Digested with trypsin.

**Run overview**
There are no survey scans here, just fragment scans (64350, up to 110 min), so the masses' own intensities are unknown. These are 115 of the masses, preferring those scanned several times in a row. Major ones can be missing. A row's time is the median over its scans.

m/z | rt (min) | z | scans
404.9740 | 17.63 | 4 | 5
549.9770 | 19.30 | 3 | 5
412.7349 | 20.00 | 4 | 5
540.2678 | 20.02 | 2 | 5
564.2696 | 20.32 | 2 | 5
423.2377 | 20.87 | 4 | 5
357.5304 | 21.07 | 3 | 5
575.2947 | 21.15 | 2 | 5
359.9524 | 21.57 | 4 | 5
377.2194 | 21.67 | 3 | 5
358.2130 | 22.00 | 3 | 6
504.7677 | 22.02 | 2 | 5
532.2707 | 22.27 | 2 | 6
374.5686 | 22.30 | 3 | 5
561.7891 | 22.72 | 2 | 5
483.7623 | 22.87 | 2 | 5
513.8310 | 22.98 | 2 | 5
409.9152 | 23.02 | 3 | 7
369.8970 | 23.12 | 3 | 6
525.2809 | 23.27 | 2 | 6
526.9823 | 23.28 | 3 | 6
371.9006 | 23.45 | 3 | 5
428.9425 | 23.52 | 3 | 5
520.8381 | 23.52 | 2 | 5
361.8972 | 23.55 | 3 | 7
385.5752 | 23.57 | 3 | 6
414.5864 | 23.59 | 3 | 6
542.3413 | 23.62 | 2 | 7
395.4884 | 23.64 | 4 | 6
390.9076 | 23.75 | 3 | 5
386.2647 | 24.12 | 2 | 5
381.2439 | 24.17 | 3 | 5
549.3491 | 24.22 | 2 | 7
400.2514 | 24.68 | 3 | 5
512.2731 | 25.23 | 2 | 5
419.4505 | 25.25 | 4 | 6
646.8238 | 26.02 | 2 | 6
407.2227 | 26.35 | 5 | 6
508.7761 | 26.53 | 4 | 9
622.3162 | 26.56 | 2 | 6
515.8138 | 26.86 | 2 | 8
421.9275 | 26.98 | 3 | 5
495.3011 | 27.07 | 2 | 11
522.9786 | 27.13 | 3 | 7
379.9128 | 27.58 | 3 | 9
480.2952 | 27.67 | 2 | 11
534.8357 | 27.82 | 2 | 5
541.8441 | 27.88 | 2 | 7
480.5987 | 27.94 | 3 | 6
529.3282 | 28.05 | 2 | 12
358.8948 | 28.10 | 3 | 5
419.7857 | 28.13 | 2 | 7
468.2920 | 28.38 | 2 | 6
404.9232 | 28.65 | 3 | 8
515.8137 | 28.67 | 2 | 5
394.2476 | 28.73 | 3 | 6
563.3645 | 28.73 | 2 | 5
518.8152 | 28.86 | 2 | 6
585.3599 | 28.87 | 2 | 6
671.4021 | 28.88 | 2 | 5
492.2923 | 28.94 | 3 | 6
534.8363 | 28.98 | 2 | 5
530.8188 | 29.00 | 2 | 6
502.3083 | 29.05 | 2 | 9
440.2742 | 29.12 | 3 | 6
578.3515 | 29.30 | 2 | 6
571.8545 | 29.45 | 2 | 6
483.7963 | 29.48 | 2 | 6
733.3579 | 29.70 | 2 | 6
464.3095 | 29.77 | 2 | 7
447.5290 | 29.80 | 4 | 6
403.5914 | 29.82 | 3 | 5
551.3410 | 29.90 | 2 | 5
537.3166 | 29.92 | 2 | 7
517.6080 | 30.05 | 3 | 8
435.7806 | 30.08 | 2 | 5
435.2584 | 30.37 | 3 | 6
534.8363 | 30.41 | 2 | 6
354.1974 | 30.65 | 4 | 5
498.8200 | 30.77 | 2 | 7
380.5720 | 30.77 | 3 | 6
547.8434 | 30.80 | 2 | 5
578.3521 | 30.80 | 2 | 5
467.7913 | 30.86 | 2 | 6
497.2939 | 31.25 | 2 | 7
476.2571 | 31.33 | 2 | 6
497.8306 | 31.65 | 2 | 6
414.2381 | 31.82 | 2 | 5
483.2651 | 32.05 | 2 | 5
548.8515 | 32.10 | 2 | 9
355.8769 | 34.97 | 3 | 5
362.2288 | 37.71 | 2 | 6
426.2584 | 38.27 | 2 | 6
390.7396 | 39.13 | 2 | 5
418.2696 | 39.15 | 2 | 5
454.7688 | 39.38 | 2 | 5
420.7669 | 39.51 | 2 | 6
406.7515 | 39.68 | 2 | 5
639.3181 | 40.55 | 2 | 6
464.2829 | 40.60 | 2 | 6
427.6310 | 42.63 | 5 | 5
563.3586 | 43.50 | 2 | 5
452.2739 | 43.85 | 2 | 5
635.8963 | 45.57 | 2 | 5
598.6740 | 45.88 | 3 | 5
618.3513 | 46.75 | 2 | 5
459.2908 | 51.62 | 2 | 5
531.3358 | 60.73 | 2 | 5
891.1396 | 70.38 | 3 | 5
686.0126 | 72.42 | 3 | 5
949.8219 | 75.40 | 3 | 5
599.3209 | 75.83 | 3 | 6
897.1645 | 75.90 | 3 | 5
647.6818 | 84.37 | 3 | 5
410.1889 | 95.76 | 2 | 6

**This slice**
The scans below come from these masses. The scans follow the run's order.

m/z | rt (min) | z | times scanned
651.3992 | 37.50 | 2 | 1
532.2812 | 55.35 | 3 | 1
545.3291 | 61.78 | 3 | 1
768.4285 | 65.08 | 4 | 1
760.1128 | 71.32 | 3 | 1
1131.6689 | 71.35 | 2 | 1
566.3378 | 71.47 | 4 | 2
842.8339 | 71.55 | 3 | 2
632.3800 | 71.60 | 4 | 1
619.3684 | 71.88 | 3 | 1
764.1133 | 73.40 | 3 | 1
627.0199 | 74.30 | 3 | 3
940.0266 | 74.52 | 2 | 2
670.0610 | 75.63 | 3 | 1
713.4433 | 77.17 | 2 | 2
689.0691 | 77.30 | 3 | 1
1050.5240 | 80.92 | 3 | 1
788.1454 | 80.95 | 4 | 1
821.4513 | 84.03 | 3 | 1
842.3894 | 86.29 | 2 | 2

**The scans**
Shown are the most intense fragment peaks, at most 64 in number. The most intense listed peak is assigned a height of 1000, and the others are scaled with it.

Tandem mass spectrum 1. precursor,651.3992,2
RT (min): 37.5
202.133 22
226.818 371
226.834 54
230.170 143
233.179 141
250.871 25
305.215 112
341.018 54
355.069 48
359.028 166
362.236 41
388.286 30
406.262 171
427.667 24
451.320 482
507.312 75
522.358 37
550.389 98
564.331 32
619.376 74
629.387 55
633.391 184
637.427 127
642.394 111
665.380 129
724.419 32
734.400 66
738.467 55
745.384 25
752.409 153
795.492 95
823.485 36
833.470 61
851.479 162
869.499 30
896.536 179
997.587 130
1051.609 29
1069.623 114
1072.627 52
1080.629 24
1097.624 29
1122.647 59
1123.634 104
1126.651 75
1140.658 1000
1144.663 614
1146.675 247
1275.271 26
Ion assignments:
451.320: y1 +K[+304.2071]
550.389: y2 +V
637.427: y3 +S
738.467: y4 +T
795.492: y5 +G
896.536: y6 +T
406.262: b1 +[+304.2071]-T
507.312: b2 +T
564.331: b3 +G
665.380: b4 +T
752.409: b5 +S
851.479: b6 +V
734.400: b5-H2O
833.470: b6-H2O
724.419: a5
823.485: a6
642.394: prec-H2O(2+)
305.215: cleaved tag
Peptide call: [+304.2071]-TTGTSVK[+304.2071]
Match probability: 0.99

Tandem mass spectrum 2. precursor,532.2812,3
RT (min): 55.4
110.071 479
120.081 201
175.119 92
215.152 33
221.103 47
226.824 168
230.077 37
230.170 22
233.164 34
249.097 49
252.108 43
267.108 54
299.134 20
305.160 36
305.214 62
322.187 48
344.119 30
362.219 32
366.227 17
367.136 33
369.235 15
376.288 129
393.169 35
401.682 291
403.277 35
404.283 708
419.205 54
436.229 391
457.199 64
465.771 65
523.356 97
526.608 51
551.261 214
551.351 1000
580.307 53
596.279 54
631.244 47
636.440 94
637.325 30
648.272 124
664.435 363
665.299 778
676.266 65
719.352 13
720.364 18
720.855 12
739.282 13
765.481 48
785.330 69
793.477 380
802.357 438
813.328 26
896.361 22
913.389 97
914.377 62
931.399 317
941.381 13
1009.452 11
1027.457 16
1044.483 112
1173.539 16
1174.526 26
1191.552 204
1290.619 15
Ion assignments:
175.119: y1 +R
322.187: y2 +F
436.229: y3 +N
551.261: y4 +D
665.299: y5 +N
802.357: y6 +H
401.682: y6(2+)
931.399: y7 +E
1044.483: y8 +I
1191.552: y9 +F
596.279: y9(2+)
404.283: b1 +[+304.2071]-V
551.351: b2 +F
664.435: b3 +I
793.477: b4 +E
465.771: b5(2+) +H
580.307: b7(2+) +ND
637.325: b8(2+) +N
305.160: y2-NH3
419.205: y3-NH3
648.272: y5-NH3
785.330: y6-NH3
393.169: y6-NH3(2+)
913.389: y7-H2O
914.377: y7-NH3
457.199: y7-H2O(2+)
1027.457: y8-NH3
1173.539: y9-H2O
1174.526: y9-NH3
376.288: a1
523.356: a2
636.440: a3
765.481: a4
526.608: prec-NH3(3+)
230.077: int ND
249.097: int EH-H2O
252.108: int HN
267.108: int EH
344.119: int NDN
367.136: int HND
110.071: immonium H
120.081: immonium F
305.214: cleaved tag
Peptide call: [+304.2071]-VFIEHNDNFR
Match probability: 0.99

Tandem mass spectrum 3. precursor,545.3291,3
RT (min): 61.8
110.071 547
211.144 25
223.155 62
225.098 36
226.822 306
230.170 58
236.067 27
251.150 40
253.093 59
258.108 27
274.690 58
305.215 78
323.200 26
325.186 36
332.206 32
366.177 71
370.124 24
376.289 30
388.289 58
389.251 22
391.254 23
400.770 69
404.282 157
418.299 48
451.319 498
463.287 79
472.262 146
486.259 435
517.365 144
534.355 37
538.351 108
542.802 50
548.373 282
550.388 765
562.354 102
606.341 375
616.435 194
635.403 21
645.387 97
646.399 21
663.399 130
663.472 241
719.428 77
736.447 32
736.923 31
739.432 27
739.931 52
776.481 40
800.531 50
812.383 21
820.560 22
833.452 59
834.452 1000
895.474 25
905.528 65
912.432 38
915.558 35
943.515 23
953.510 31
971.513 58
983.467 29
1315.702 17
Ion assignments:
451.319: y1 +K[+304.2071]
550.388: y2 +V
663.472: y3 +I
800.531: y4 +H
400.770: y4(2+)
915.558: y5 +D
404.282: b1 +[+304.2071]-V
606.341: b3 +SD
719.428: b4 +I
834.452: b5 +D
971.513: b6 +H
486.259: b6(2+)
542.802: b7(2+) +I
376.289: a1
943.515: a6
223.155: int HI-CO
225.098: int DH-CO
251.150: int HI
253.093: int DH
366.177: int IDH
110.071: immonium H
305.215: cleaved tag
Peptide call: [+304.2071]-VSDIDHIVK[+304.2071]
Match probability: 0.99

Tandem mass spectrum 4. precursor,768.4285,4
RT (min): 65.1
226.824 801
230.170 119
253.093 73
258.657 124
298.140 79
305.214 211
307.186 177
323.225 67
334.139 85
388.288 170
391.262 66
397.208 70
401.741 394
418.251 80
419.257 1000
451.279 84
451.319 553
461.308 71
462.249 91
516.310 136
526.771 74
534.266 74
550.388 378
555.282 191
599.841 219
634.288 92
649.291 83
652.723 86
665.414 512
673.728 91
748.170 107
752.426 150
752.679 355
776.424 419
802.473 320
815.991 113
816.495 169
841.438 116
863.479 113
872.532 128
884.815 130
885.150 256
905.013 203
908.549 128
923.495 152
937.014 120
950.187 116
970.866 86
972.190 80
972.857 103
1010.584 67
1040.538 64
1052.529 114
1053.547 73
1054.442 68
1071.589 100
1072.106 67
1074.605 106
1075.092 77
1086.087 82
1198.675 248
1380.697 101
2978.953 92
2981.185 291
Ion assignments:
451.319: y1 +K[+304.2071]
550.388: y2 +V
665.414: y3 +D
802.473: y4 +H
401.741: y4(2+)
451.279: y5(2+) +V
1198.675: y8 +PEA
599.841: y8(2+)
815.991: y9(2+) +K[+304.2071]
872.532: y10(2+) +L
673.728: y13(3+) +GM[+15.9949]A
1074.605: y14(2+) +E
884.815: y18(3+)
419.257: b1 +[+304.2071]-N
516.310: b2 +P
776.424: b4 +PY
923.495: b5 +F
1052.529: b6 +E
937.014: b11(2+)
391.262: a1
752.426: prec-CH4SO(4+)
253.093: int HD
298.140: int PEA
334.139: int FEG
397.208: int PEAV
534.266: int PEAVH
634.288: int PPYFE
649.291: int PEAVHD
305.214: cleaved tag
752.679: prec-CH4SO(4+) iso1
816.495: y9(2+) iso1
885.150: y18(3+) iso1
Peptide call: [+304.2071]-NPPYFEGM[+15.9949]ALK[+304.2071]PEAVHDVK[+304.2071]
Match probability: 0.99

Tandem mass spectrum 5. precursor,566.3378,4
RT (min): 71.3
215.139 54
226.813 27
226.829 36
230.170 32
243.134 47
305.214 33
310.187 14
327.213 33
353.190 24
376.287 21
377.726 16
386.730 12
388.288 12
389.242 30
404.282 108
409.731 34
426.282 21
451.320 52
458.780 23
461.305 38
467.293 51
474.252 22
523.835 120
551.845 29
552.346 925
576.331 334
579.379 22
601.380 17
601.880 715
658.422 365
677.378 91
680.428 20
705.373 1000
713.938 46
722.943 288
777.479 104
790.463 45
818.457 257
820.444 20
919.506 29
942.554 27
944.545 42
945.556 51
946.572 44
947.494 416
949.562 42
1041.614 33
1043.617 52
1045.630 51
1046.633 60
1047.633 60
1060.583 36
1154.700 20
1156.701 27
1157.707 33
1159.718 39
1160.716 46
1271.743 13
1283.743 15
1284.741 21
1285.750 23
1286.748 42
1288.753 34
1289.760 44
Ion assignments:
451.320: y1 +K[+304.2071]
579.379: y2 +Q
680.428: y3 +T
777.479: y4 +P
389.242: y4(2+)
467.293: y5(2+) +R
523.835: y6(2+) +I
552.346: y7(2+) +G
601.880: y8(2+) +V
658.422: y9(2+) +I
722.943: y10(2+) +E
404.282: b1 +[+304.2071]-V
461.305: b2 +G
576.331: b3 +D
705.373: b4 +E
818.457: b5 +I
947.494: b6 +E
1060.583: b7 +I
458.780: y5-NH3(2+)
713.938: y10-H2O(2+)
376.287: a1
677.378: a4
790.463: a5
919.506: a6
215.139: int EI-CO
243.134: int EI
327.213: int GIR
426.282: int VGIR
305.214: cleaved tag
Peptide call: [+304.2071]-VGDEIEIVGIRPTQK[+304.2071]
Match probability: 0.99

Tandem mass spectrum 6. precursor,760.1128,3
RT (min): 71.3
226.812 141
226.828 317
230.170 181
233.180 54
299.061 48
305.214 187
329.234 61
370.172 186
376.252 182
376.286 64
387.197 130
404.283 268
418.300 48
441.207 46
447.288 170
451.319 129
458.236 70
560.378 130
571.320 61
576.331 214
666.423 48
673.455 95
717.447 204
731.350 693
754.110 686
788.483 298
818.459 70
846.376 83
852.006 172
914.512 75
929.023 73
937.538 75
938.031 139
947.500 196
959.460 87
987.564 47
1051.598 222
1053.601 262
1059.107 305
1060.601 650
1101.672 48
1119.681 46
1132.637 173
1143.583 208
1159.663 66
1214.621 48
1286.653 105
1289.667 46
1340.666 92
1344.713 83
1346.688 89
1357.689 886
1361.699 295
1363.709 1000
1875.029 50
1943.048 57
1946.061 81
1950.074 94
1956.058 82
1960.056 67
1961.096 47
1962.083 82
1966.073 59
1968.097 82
Compared with scan 5, this peptide measures about 15.99 Da heavier. Shared peaks include scan 5's b1, b3, b5, b6 and y1. Moved by the same mass, divided by the ion's charge: that scan's y9(2+) to 666.423.
Ion assignments:
451.319: y1 +K[+304.2071]
1119.681: y7
666.423: y9(2+) +IV
852.006: y12(2+) +EIE
938.031: y14(2+) +GD
404.283: b1 +[+304.2071]-V
576.331: b3 +GD
818.459: b5 +EI
947.500: b6 +E
1159.663: b8 +IV
914.512: b14(2+)
1101.672: y7-H2O
929.023: y14-H2O(2+)
376.286: a1
754.110: prec-H2O(3+)
305.214: cleaved tag
Peptide call: [+304.2071]-VGDEIEIVGIRP[+15.9949]TQK[+304.2071]
Match probability: 0.65

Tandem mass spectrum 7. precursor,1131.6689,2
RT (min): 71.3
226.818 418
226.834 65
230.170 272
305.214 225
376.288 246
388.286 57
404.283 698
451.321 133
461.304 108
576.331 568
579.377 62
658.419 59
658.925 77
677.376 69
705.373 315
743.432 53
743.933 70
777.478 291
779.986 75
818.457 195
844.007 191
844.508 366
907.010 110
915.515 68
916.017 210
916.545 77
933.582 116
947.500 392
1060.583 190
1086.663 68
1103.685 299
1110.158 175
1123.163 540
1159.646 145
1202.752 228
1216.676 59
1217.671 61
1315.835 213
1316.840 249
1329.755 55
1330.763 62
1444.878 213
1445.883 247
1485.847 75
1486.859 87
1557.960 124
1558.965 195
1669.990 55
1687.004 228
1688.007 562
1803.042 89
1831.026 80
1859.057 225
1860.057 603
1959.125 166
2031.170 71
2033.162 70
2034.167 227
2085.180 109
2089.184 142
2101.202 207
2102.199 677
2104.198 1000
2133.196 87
Same neutral mass as scan 5, at another charge and at about the same time. Shared peaks include scan 5's b4, b5, b6, b7, y1, y2, y4 and y9(2+).
Ion assignments:
451.321: y1 +K[+304.2071]
579.377: y2 +Q
777.478: y4 +PT
933.582: y5 +R
1103.685: y7 +GI
1202.752: y8 +V
1315.835: y9 +I
658.419: y9(2+)
1444.878: y10 +E
1557.960: y11 +I
1687.004: y12 +E
844.007: y12(2+)
1859.057: y14 +GD
404.283: b1 +[+304.2071]-V
461.304: b2 +G
576.331: b3 +D
705.373: b4 +E
818.457: b5 +I
947.500: b6 +E
1060.583: b7 +I
1159.646: b8 +V
1216.676: b9 +G
1329.755: b10 +I
1485.847: b11 +R
743.432: b11(2+)
916.545: y5-NH3
1086.663: y7-NH3
1669.990: y12-NH3
376.288: a1
677.376: a4
1123.163: prec-NH3(2+)
305.214: cleaved tag
658.925: y9(2+) iso1
743.933: b11(2+) iso1
844.508: y12(2+) iso1
1217.671: b9 iso1
1316.840: y9 iso1
1330.763: b10 iso1
1445.883: y10 iso1
1486.859: b11 iso1
1558.965: y11 iso1
Peptide call: [+304.2071]-VGDEIEIVGIRPTQK[+304.2071]
Match probability: 0.99

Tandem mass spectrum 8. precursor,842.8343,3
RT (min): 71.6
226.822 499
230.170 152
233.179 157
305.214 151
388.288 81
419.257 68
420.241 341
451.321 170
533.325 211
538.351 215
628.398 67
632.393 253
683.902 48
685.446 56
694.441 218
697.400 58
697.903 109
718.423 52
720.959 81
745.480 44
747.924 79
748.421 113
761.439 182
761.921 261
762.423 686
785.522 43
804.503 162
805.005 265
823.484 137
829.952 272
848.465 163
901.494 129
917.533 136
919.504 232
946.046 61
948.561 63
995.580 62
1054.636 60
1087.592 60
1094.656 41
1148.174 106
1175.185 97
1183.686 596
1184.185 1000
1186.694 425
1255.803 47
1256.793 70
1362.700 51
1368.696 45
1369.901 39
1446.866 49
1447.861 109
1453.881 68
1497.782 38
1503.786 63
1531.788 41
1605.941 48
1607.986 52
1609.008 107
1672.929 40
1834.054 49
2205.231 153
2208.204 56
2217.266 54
Ion assignments:
451.321: y1 +K[+304.2071]
538.351: y2 +S
694.441: y4 +GV
823.484: y5 +E
628.398: y6(2+) +K[+304.2071]
1607.986: y10
804.503: y10(2+)
420.241: b1 +[+304.2071]-D
533.325: b2 +L
632.393: b3 +V
761.439: b4 +E
848.465: b5 +S
919.504: b6 +A
1087.592: b8 +PA
901.494: b6-H2O
785.522: int PAALK[+304.2071]
305.214: cleaved tag
805.005: y10(2+) iso1
Peptide call: [+304.2071]-DLVESAPAALK[+304.2071]EGVSK[+304.2071]
Match probability: 0.99

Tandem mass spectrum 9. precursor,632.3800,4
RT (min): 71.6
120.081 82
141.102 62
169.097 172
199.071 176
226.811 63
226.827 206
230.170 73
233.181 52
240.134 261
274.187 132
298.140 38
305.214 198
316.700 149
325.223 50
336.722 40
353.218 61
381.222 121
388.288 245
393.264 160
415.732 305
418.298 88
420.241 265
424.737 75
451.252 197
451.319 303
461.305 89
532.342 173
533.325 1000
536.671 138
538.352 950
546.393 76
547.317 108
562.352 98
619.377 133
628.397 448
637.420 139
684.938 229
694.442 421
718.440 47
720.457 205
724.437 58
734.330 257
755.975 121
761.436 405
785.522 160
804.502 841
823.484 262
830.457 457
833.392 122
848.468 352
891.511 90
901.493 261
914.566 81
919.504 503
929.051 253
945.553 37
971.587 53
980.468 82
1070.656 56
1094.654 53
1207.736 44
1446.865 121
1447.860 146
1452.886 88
Same neutral mass as scan 8, at another charge and at about the same time. The peaks in common include that scan's b5, b6, y1, y2, y4, y5, y6(2+) and y10(2+).
Ion assignments:
451.319: y1 +K[+304.2071]
538.352: y2 +S
637.420: y3 +V
694.442: y4 +G
823.484: y5 +E
628.397: y6(2+) +K[+304.2071]
684.938: y7(2+) +L
720.457: y8(2+) +A
755.975: y9(2+) +A
804.502: y10(2+) +P
536.671: y10(3+)
420.241: b1 +[+304.2071]-D
533.325: b2 +L
761.436: b4 +VE
848.468: b5 +S
919.504: b6 +A
945.553: b13(2+)
830.457: b5-H2O
901.493: b6-H2O
891.511: a6
141.102: int AP-CO
169.097: int AP
240.134: int APA
353.218: int PAAL
546.393: int LK[+304.2071]
562.352: int K[+304.2071]E
619.377: int K[+304.2071]EG
718.440: int K[+304.2071]EGV
785.522: int PAALK[+304.2071]
914.566: int PAALK[+304.2071]E
305.214: cleaved tag
Peptide call: [+304.2071]-DLVESAPAALK[+304.2071]EGVSK[+304.2071]
Match probability: 0.99

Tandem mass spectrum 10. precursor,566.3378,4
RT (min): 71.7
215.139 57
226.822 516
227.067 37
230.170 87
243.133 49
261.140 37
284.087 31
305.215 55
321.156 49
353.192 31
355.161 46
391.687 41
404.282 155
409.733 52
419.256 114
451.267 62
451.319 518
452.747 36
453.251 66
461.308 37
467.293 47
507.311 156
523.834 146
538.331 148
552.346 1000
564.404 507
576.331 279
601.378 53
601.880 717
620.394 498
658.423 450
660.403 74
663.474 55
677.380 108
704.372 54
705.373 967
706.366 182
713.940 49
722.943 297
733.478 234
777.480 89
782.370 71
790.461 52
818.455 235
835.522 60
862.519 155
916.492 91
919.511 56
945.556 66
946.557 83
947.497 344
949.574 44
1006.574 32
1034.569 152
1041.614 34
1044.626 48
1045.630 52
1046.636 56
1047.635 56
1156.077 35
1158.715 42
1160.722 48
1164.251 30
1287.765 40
Same precursor as scan 5 and at about the same time. The peaks in common include that scan's y1, y4, y5(2+), y6(2+), y7(2+), y8(2+), y9(2+) and y10(2+).
Ion assignments:
451.319: y1 +K[+304.2071]
777.480: y4 +PTQ
467.293: y5(2+) +R
523.834: y6(2+) +I
552.346: y7(2+) +G
601.880: y8(2+) +V
658.423: y9(2+) +I
722.943: y10(2+) +E
404.282: b1 +[+304.2071]-V
461.308: b2 +G
576.331: b3 +D
705.373: b4 +E
818.455: b5 +I
947.497: b6 +E
713.940: y10-H2O(2+)
677.380: a4
790.461: a5
919.511: a6
215.139: int EI-CO
243.133: int EI
305.215: cleaved tag
Peptide call: [+304.2071]-VGDEIEIVGIRPTQK[+304.2071]
Match probability: 0.99

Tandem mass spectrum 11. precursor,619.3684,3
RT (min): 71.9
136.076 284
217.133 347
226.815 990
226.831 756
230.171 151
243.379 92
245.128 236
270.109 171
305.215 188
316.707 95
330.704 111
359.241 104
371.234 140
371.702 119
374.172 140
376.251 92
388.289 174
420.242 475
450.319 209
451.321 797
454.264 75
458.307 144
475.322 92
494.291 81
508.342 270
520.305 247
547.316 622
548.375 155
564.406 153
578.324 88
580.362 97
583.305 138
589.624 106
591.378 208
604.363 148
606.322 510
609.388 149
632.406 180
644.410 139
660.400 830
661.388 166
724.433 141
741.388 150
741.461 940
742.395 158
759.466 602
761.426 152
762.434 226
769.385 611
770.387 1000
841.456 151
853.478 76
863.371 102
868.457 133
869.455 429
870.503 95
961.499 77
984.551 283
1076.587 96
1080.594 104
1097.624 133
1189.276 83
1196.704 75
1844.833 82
Ion assignments:
359.241: y3 +AIR
458.307: y4 +V
644.410: y6 +SV
741.461: y7 +P
371.234: y7(2+)
870.503: y8 +E
984.551: y9 +N
1097.624: y10 +L
1196.704: y11 +V
547.316: b3 +[+304.2071]-GQG
660.400: b4 +I
759.466: b5 +V
724.433: y7-NH3
853.478: y8-NH3
1080.594: y10-NH3
632.406: a4
454.264: int PSVVA
305.215: cleaved tag
Peptide call: [+304.2071]-GQGIVLNEPSVVAIR
Match probability: 0.99

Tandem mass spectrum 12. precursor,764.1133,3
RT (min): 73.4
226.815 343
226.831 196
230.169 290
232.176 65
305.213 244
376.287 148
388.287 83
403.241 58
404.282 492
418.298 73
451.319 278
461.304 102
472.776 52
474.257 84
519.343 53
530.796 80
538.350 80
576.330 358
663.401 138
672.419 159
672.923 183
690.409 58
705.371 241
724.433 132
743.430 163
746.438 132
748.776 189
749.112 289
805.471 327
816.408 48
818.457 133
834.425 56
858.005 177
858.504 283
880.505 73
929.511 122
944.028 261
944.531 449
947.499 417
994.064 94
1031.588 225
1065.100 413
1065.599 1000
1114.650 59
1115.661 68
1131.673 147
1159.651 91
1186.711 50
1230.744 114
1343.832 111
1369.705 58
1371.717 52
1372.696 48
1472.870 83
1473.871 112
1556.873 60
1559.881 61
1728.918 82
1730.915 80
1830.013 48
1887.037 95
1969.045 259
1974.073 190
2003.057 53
Against scan 7, this peptide measures about 27.99 Da heavier. Shared peaks include scan 7's b2, b3, b4, b5, b6, b8, b11(2+) and y1. Moved by the same mass, divided by the ion's charge: scan 7's y4 to 805.471, y7 to 1131.673, y8 to 1230.744, y9 to 1343.832, y9(2+) to 672.419.
Ion assignments:
451.319: y1 +K[+304.2071]
805.471: y4 +PT[+27.9949]Q
403.241: y4(2+)
1131.673: y7 +GIR
1230.744: y8 +V
1343.832: y9 +I
672.419: y9(2+)
1472.870: y10 +E
858.005: y12(2+) +EI
1830.013: y13 +D
1887.037: y14 +G
944.028: y14(2+)
404.282: b1 +[+304.2071]-V
461.304: b2 +G
576.330: b3 +D
705.371: b4 +E
818.457: b5 +I
947.499: b6 +E
1159.651: b8 +IV
743.430: b11(2+) +GIR
690.409: y3-H2O
472.776: y5-NH3(2+)
1114.650: y7-NH3
376.287: a1
305.213: cleaved tag
672.923: y9(2+) iso1
858.504: y12(2+) iso1
944.531: y14(2+) iso1
1115.661: y7-NH3 iso1
1473.871: y10 iso1
Peptide call: [+304.2071]-VGDEIEIVGIRPT[+27.9949]QK[+304.2071]
Match probability: 0.85

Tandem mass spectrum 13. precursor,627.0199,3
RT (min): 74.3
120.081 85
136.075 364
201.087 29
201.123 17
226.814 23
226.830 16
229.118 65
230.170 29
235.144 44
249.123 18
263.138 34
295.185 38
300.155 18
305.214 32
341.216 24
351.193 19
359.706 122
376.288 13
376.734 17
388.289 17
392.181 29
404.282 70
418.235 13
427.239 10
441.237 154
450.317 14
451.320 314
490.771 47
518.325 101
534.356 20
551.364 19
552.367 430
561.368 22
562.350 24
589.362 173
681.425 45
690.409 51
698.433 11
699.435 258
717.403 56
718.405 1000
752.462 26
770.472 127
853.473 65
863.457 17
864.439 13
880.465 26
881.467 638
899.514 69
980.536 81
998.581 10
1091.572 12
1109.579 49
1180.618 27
Ion assignments:
451.320: y1 +K[+304.2071]
552.367: y2 +T
699.435: y3 +F
770.472: y4 +A
899.514: y5 +E
998.581: y6 +V
404.282: b1 +[+304.2071]-V
518.325: b2 +N
589.362: b3 +A
718.405: b4 +E
881.467: b5 +Y
980.536: b6 +V
1109.579: b7 +E
1180.618: b8 +A
534.356: y2-H2O
681.425: y3-H2O
341.216: y3-H2O(2+)
752.462: y4-H2O
376.734: y4-H2O(2+)
863.457: b5-H2O
864.439: b5-NH3
1091.572: b7-H2O
376.288: a1
561.368: a3
690.409: a4
853.473: a5
201.087: int AE
201.123: int VE-CO
229.118: int VE
235.144: int YV-CO
249.123: int FT
263.138: int YV
300.155: int VEA
392.181: int EYV
120.081: immonium F
136.075: immonium Y
305.214: cleaved tag
Peptide call: [+304.2071]-VNAEYVEAFTK[+304.2071]
Match probability: 0.99

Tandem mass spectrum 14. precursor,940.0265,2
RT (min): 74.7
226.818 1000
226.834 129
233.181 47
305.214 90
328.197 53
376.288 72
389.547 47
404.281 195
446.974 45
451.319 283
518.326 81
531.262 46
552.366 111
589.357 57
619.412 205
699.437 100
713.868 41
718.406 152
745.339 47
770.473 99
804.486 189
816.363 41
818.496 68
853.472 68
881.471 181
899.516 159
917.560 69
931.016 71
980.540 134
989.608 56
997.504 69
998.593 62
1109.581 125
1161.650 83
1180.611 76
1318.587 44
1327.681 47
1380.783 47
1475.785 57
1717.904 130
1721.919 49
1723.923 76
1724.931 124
The same neutral mass as scan 13, in a different charge state and at about the same time. The peaks in common include that scan's b7, b8, y1, y2, y3, y4, y5 and y6.
Ion assignments:
451.319: y1 +K[+304.2071]
552.366: y2 +T
699.437: y3 +F
770.473: y4 +A
899.516: y5 +E
998.593: y6 +V
1161.650: y7 +Y
1475.785: y10 +NAE
404.281: b1 +[+304.2071]-V
518.326: b2 +N
589.357: b3 +A
718.406: b4 +E
881.471: b5 +Y
980.540: b6 +V
1109.581: b7 +E
1180.611: b8 +A
1327.681: b9 +F
376.288: a1
853.472: a5
931.016: prec-H2O(2+)
305.214: cleaved tag
Peptide call: [+304.2071]-VNAEYVEAFTK[+304.2071]
Match probability: 0.99

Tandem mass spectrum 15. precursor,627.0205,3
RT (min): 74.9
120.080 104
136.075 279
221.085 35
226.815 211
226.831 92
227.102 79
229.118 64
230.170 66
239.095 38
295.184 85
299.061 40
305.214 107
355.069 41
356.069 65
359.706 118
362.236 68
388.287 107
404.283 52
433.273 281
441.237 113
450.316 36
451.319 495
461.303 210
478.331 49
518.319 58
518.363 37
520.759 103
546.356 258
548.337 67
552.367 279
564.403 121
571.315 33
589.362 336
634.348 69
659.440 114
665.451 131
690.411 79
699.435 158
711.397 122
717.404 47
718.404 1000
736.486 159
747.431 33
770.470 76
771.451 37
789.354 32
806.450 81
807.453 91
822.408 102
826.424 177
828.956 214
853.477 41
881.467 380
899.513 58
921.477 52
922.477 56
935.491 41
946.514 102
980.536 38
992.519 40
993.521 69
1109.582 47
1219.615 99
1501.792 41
The same neutral mass as scan 14, at another charge and at about the same time. Recurring here: scan 14's b5, b6, b7, y1, y2, y3, y4 and y5.
Ion assignments:
451.319: y1 +K[+304.2071]
552.367: y2 +T
699.435: y3 +F
770.470: y4 +A
899.513: y5 +E
404.283: b1 +[+304.2071]-V
589.362: b3 +NA
718.404: b4 +E
881.467: b5 +Y
980.536: b6 +V
1109.582: b7 +E
690.411: a4
853.477: a5
229.118: int VE
120.080: immonium F
136.075: immonium Y
305.214: cleaved tag
Peptide call: [+304.2071]-VNAEYVEAFTK[+304.2071]
Match probability: 0.99

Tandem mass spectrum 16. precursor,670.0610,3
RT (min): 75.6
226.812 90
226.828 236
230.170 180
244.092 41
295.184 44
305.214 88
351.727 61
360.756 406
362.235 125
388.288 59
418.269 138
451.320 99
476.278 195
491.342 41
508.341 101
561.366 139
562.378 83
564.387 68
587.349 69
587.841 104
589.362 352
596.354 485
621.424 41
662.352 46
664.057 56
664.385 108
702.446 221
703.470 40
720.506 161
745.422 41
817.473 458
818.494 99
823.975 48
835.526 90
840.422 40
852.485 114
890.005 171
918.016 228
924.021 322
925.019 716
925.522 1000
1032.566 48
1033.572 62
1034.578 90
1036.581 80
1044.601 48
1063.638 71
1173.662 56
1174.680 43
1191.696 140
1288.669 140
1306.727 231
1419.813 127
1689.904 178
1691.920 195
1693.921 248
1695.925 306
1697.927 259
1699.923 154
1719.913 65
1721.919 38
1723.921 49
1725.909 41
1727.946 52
Ion assignments:
720.506: y3 +LK[+304.2071]R
360.756: y3(2+)
835.526: y4 +D
418.269: y4(2+)
1063.638: y6 +VE
1191.696: y7 +Q
596.354: y7(2+)
1306.727: y8 +D
1419.813: y9 +I
823.975: y11(2+) +NL
362.235: b1 +[+304.2071]-G
476.278: b2 +N
589.362: b3 +L
702.446: b4 +I
817.473: b5 +D
1044.601: b7 +QV
1288.669: b9 +ED
1174.680: y7-NH3
587.349: y7-H2O(2+)
587.841: y7-NH3(2+)
561.366: a3
664.057: prec-H2O(3+)
664.385: prec-NH3(3+)
244.092: int DQ
305.214: cleaved tag
Peptide call: [+304.2071]-GNLIDQVEDLK[+304.2071]R
Match probability: 0.99

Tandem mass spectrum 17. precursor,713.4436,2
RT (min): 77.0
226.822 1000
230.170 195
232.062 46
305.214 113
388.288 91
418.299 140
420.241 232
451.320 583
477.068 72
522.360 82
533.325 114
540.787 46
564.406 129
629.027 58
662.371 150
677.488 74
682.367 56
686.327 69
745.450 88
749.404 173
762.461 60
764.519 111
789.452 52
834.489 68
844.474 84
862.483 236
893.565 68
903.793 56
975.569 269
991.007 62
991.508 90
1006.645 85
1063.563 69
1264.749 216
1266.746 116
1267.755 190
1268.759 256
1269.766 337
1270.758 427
Ion assignments:
451.320: y1 +K[+304.2071]
564.406: y2 +L
677.488: y3 +I
764.519: y4 +S
893.565: y5 +E
1006.645: y6 +L
420.241: b1 +[+304.2071]-D
533.325: b2 +L
662.371: b3 +E
749.404: b4 +S
862.483: b5 +I
975.569: b6 +L
844.474: b5-H2O
834.489: a5
305.214: cleaved tag
Peptide call: [+304.2071]-DLESILK[+304.2071]
Match probability: 0.60
Not ruled out: [+304.2071]-DLESLIK[+304.2071] [0.35]

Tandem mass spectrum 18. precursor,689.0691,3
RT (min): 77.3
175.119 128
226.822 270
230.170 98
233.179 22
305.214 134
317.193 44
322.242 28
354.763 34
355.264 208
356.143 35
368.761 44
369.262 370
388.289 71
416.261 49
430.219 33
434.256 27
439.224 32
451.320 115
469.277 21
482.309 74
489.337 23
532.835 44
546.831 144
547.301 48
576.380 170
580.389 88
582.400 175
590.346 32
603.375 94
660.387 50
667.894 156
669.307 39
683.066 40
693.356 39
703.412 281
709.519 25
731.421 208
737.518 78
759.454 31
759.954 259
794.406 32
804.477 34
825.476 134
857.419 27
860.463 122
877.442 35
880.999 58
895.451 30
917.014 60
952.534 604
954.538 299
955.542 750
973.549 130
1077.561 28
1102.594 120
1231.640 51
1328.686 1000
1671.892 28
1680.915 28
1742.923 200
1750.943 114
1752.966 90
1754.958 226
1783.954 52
Ion assignments:
175.119: y1 +R
317.193: y3 +AA
416.261: y4 +V
547.301: y5 +M
660.387: y6 +L
731.421: y7 +A
860.463: y8 +E
973.549: y9 +I
1102.594: y10 +E
1231.640: y11 +E
1328.686: y12 +P
737.518: b1 +[+304.2071]-K[+304.2071]
369.262: b1(2+)
482.309: b3(2+) +PE
546.831: b4(2+) +E
603.375: b5(2+) +I
667.894: b6(2+) +E
703.412: b7(2+) +A
759.954: b8(2+) +L
825.476: b9(2+) +M
955.542: y9-H2O
709.519: a1
683.066: prec-H2O(3+)
356.143: int PEE
669.307: int PEEIEA
305.214: cleaved tag
Peptide call: [+304.2071]-K[+304.2071]PEEIEALMVAAR
Match probability: 0.99

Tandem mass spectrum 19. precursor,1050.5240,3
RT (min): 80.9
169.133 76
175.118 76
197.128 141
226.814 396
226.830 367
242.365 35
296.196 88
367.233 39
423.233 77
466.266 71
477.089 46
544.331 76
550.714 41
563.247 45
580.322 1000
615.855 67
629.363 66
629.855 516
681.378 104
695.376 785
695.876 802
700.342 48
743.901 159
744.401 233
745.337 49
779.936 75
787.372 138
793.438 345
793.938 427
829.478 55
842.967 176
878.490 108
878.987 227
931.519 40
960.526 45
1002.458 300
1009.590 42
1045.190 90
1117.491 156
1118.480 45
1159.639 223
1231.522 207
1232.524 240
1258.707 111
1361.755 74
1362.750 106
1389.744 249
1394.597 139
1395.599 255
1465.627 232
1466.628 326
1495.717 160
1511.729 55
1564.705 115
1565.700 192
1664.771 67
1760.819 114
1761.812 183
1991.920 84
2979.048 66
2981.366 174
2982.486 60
Ion assignments:
175.118: y1 +R
423.233: y3 +TF
700.342: y5 +NY
787.372: y6 +S
1002.458: y8 +SQ
1117.491: y9 +D
1231.522: y10 +N
1394.597: y11 +Y
1465.627: y12 +A
1564.705: y13 +V
1760.819: y15 +PV
931.519: b5
466.266: b5(2+)
1159.639: b7 +LD
580.322: b7(2+)
1258.707: b8 +V
629.855: b8(2+)
1389.744: b9 +M
695.376: b9(2+)
743.901: b10(2+) +P
793.438: b11(2+) +V
842.967: b12(2+) +V
878.490: b13(2+) +A
1361.755: a9
169.133: int PV-CO
197.128: int PV
296.196: int PVV
367.233: int PVVA
695.876: b9(2+) iso1
744.401: b10(2+) iso1
793.938: b11(2+) iso1
878.987: b13(2+) iso1
1232.524: y10 iso1
1362.750: a9 iso1
1466.628: y12 iso1
1565.700: y13 iso1
1761.812: y15 iso1
Peptide call: [+304.2071]-NNRLELDVMPVVAYNDSQSNYTFR
Match probability: 0.99

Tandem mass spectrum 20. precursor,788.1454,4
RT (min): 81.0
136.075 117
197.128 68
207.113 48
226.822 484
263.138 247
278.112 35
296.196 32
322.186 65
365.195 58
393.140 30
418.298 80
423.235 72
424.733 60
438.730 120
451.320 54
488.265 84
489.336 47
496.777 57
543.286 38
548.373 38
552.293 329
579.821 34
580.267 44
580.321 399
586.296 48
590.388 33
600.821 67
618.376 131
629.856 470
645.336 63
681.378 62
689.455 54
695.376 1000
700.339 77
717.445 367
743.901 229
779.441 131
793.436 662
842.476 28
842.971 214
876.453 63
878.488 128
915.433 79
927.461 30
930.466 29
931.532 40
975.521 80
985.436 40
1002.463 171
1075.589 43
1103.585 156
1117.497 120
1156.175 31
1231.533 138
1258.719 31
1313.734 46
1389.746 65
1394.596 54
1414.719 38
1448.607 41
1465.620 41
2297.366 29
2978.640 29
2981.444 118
The same neutral mass as scan 19, in a different charge state and at about the same time. Shared peaks include that scan's b13(2+), y3, y5, y8, y9, y10, y11 and y12.
Ion assignments:
322.186: y2 +FR
423.235: y3 +T
586.296: y4 +Y
700.339: y5 +N
915.433: y7 +QS
1002.463: y8 +S
1117.497: y9 +D
1231.533: y10 +N
1394.596: y11 +Y
1465.620: y12 +A
931.532: b5
580.321: b7(2+) +LD
629.856: b8(2+) +V
1389.746: b9 +M
695.376: b9(2+)
743.901: b10(2+) +P
793.436: b11(2+) +V
842.971: b12(2+) +V
878.488: b13(2+) +A
985.436: y8-NH3
1448.607: y12-NH3
197.128: int PV
278.112: int YN
296.196: int PVV
393.140: int YND
136.075: immonium Y
Peptide call: [+304.2071]-NNRLELDVMPVVAYNDSQSNYTFR
Match probability: 0.99

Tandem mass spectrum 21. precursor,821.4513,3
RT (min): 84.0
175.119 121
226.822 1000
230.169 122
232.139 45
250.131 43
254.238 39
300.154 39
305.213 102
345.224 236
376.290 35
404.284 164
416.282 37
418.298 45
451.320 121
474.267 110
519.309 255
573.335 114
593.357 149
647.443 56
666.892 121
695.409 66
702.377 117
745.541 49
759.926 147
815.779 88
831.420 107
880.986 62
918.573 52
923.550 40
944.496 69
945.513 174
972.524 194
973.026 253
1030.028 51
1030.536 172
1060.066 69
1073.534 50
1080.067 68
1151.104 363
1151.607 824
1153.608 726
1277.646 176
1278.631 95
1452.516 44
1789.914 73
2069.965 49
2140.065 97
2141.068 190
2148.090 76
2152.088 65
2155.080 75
Ion assignments:
175.119: y1 +R
232.139: y2 +G
345.224: y3 +L
474.267: y4 +E
573.335: y5 +V
702.377: y6 +E
831.420: y7 +E
944.496: y8 +I
1073.534: y9 +E
1277.646: y11 +FG
972.524: y14(2+) +FSK[+304.2071]
1030.028: y15(2+) +D
404.284: b1 +[+304.2071]-V
519.309: b2 +D
593.357: b5(2+) +FSK[+304.2071]
666.892: b6(2+) +F
695.409: b7(2+) +G
759.926: b8(2+) +E
880.986: b10(2+) +IE
945.513: b11(2+) +E
376.290: a1
815.779: prec-NH3(3+)
300.154: int GEI
305.213: cleaved tag
973.026: y14(2+) iso1
Peptide call: [+304.2071]-VDFSK[+304.2071]FGEIEEVELGR
Match probability: 0.99

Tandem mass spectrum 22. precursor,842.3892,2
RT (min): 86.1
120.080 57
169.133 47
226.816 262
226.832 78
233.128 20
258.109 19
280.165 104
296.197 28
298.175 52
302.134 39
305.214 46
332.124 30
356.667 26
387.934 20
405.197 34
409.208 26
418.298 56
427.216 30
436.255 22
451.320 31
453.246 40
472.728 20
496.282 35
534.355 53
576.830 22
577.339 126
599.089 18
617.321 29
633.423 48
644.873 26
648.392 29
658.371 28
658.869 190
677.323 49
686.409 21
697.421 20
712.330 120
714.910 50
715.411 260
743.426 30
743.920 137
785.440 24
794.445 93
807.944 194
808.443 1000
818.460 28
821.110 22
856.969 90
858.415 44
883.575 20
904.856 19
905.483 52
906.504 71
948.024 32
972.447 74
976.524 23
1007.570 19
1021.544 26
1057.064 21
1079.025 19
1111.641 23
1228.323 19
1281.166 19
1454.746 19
Ion assignments:
436.255: b1 +[+304.2071]-M
712.330: b3 +M[+15.9949]E
972.447: b5 +PY
120.080: immonium F
305.214: cleaved tag
Peptide call: [+304.2071]-MM[+15.9949]EPYFAVDNF
Match probability: 0.80
Not ruled out: [+304.2071]-M[+15.9949]MEPYFAVDNF [0.10]

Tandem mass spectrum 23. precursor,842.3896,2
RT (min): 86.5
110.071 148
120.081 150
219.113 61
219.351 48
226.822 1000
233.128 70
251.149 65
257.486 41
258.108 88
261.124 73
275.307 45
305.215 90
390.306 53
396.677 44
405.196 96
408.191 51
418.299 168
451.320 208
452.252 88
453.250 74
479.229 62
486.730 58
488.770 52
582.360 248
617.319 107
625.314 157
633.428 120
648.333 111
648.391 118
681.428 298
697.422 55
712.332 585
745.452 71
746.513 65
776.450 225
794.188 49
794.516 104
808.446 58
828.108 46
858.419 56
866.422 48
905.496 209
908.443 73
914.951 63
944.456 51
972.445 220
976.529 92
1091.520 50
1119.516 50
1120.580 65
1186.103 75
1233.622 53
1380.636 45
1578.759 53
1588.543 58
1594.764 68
Ion assignments:
452.252: b1 +[+304.2071]-M[+15.9949]
712.332: b3 +ME
972.445: b5 +PY
1119.516: b6 +F
648.333: b3-CH4SO
944.456: a5
1091.520: a6
120.081: immonium F
305.215: cleaved tag
Peptide call: [+304.2071]-M[+15.9949]MEPYFAVDNF
Match probability: 0.85
Likely interfering peptide: [+304.2071]-ITEQEAQEM[+15.9949]VDHLVMK[+304.2071], charge 3, m/z 842.45; its peaks: y1 451.320, y2 582.360, b3 648.391, y3 681.428, b4 776.450, y4 794.516, b5 905.496, b6 976.529, b8 1233.622, b11 1594.764

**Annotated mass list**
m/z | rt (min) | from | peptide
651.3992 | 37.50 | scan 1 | [+304.2071]-TTGTSVK[+304.2071]
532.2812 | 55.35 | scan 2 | [+304.2071]-VFIEHNDNFR
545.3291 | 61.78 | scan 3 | [+304.2071]-VSDIDHIVK[+304.2071]
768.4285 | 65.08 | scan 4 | [+304.2071]-NPPYFEGM[+15.9949]ALK[+304.2071]PEAVHDVK[+304.2071]
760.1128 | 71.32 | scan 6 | [+304.2071]-VGDEIEIVGIRP[+15.9949]TQK[+304.2071] (uncertain)
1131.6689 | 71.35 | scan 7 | [+304.2071]-VGDEIEIVGIRPTQK[+304.2071]
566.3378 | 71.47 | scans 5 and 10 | [+304.2071]-VGDEIEIVGIRPTQK[+304.2071]
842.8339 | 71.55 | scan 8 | [+304.2071]-DLVESAPAALK[+304.2071]EGVSK[+304.2071]
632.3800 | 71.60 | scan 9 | [+304.2071]-DLVESAPAALK[+304.2071]EGVSK[+304.2071]
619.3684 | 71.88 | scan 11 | [+304.2071]-GQGIVLNEPSVVAIR
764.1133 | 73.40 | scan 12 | [+304.2071]-VGDEIEIVGIRPT[+27.9949]QK[+304.2071]
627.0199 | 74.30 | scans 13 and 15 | [+304.2071]-VNAEYVEAFTK[+304.2071]
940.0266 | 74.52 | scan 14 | [+304.2071]-VNAEYVEAFTK[+304.2071]
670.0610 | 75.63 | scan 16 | [+304.2071]-GNLIDQVEDLK[+304.2071]R
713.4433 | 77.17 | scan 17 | [+304.2071]-DLESILK[+304.2071] (I or L uncertain)
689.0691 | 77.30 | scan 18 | [+304.2071]-K[+304.2071]PEEIEALMVAAR
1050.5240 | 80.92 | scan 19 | [+304.2071]-NNRLELDVMPVVAYNDSQSNYTFR
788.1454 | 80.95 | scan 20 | [+304.2071]-NNRLELDVMPVVAYNDSQSNYTFR
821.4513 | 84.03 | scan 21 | [+304.2071]-VDFSK[+304.2071]FGEIEEVELGR
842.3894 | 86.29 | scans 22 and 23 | [+304.2071]-M[+15.9949]MEPYFAVDNF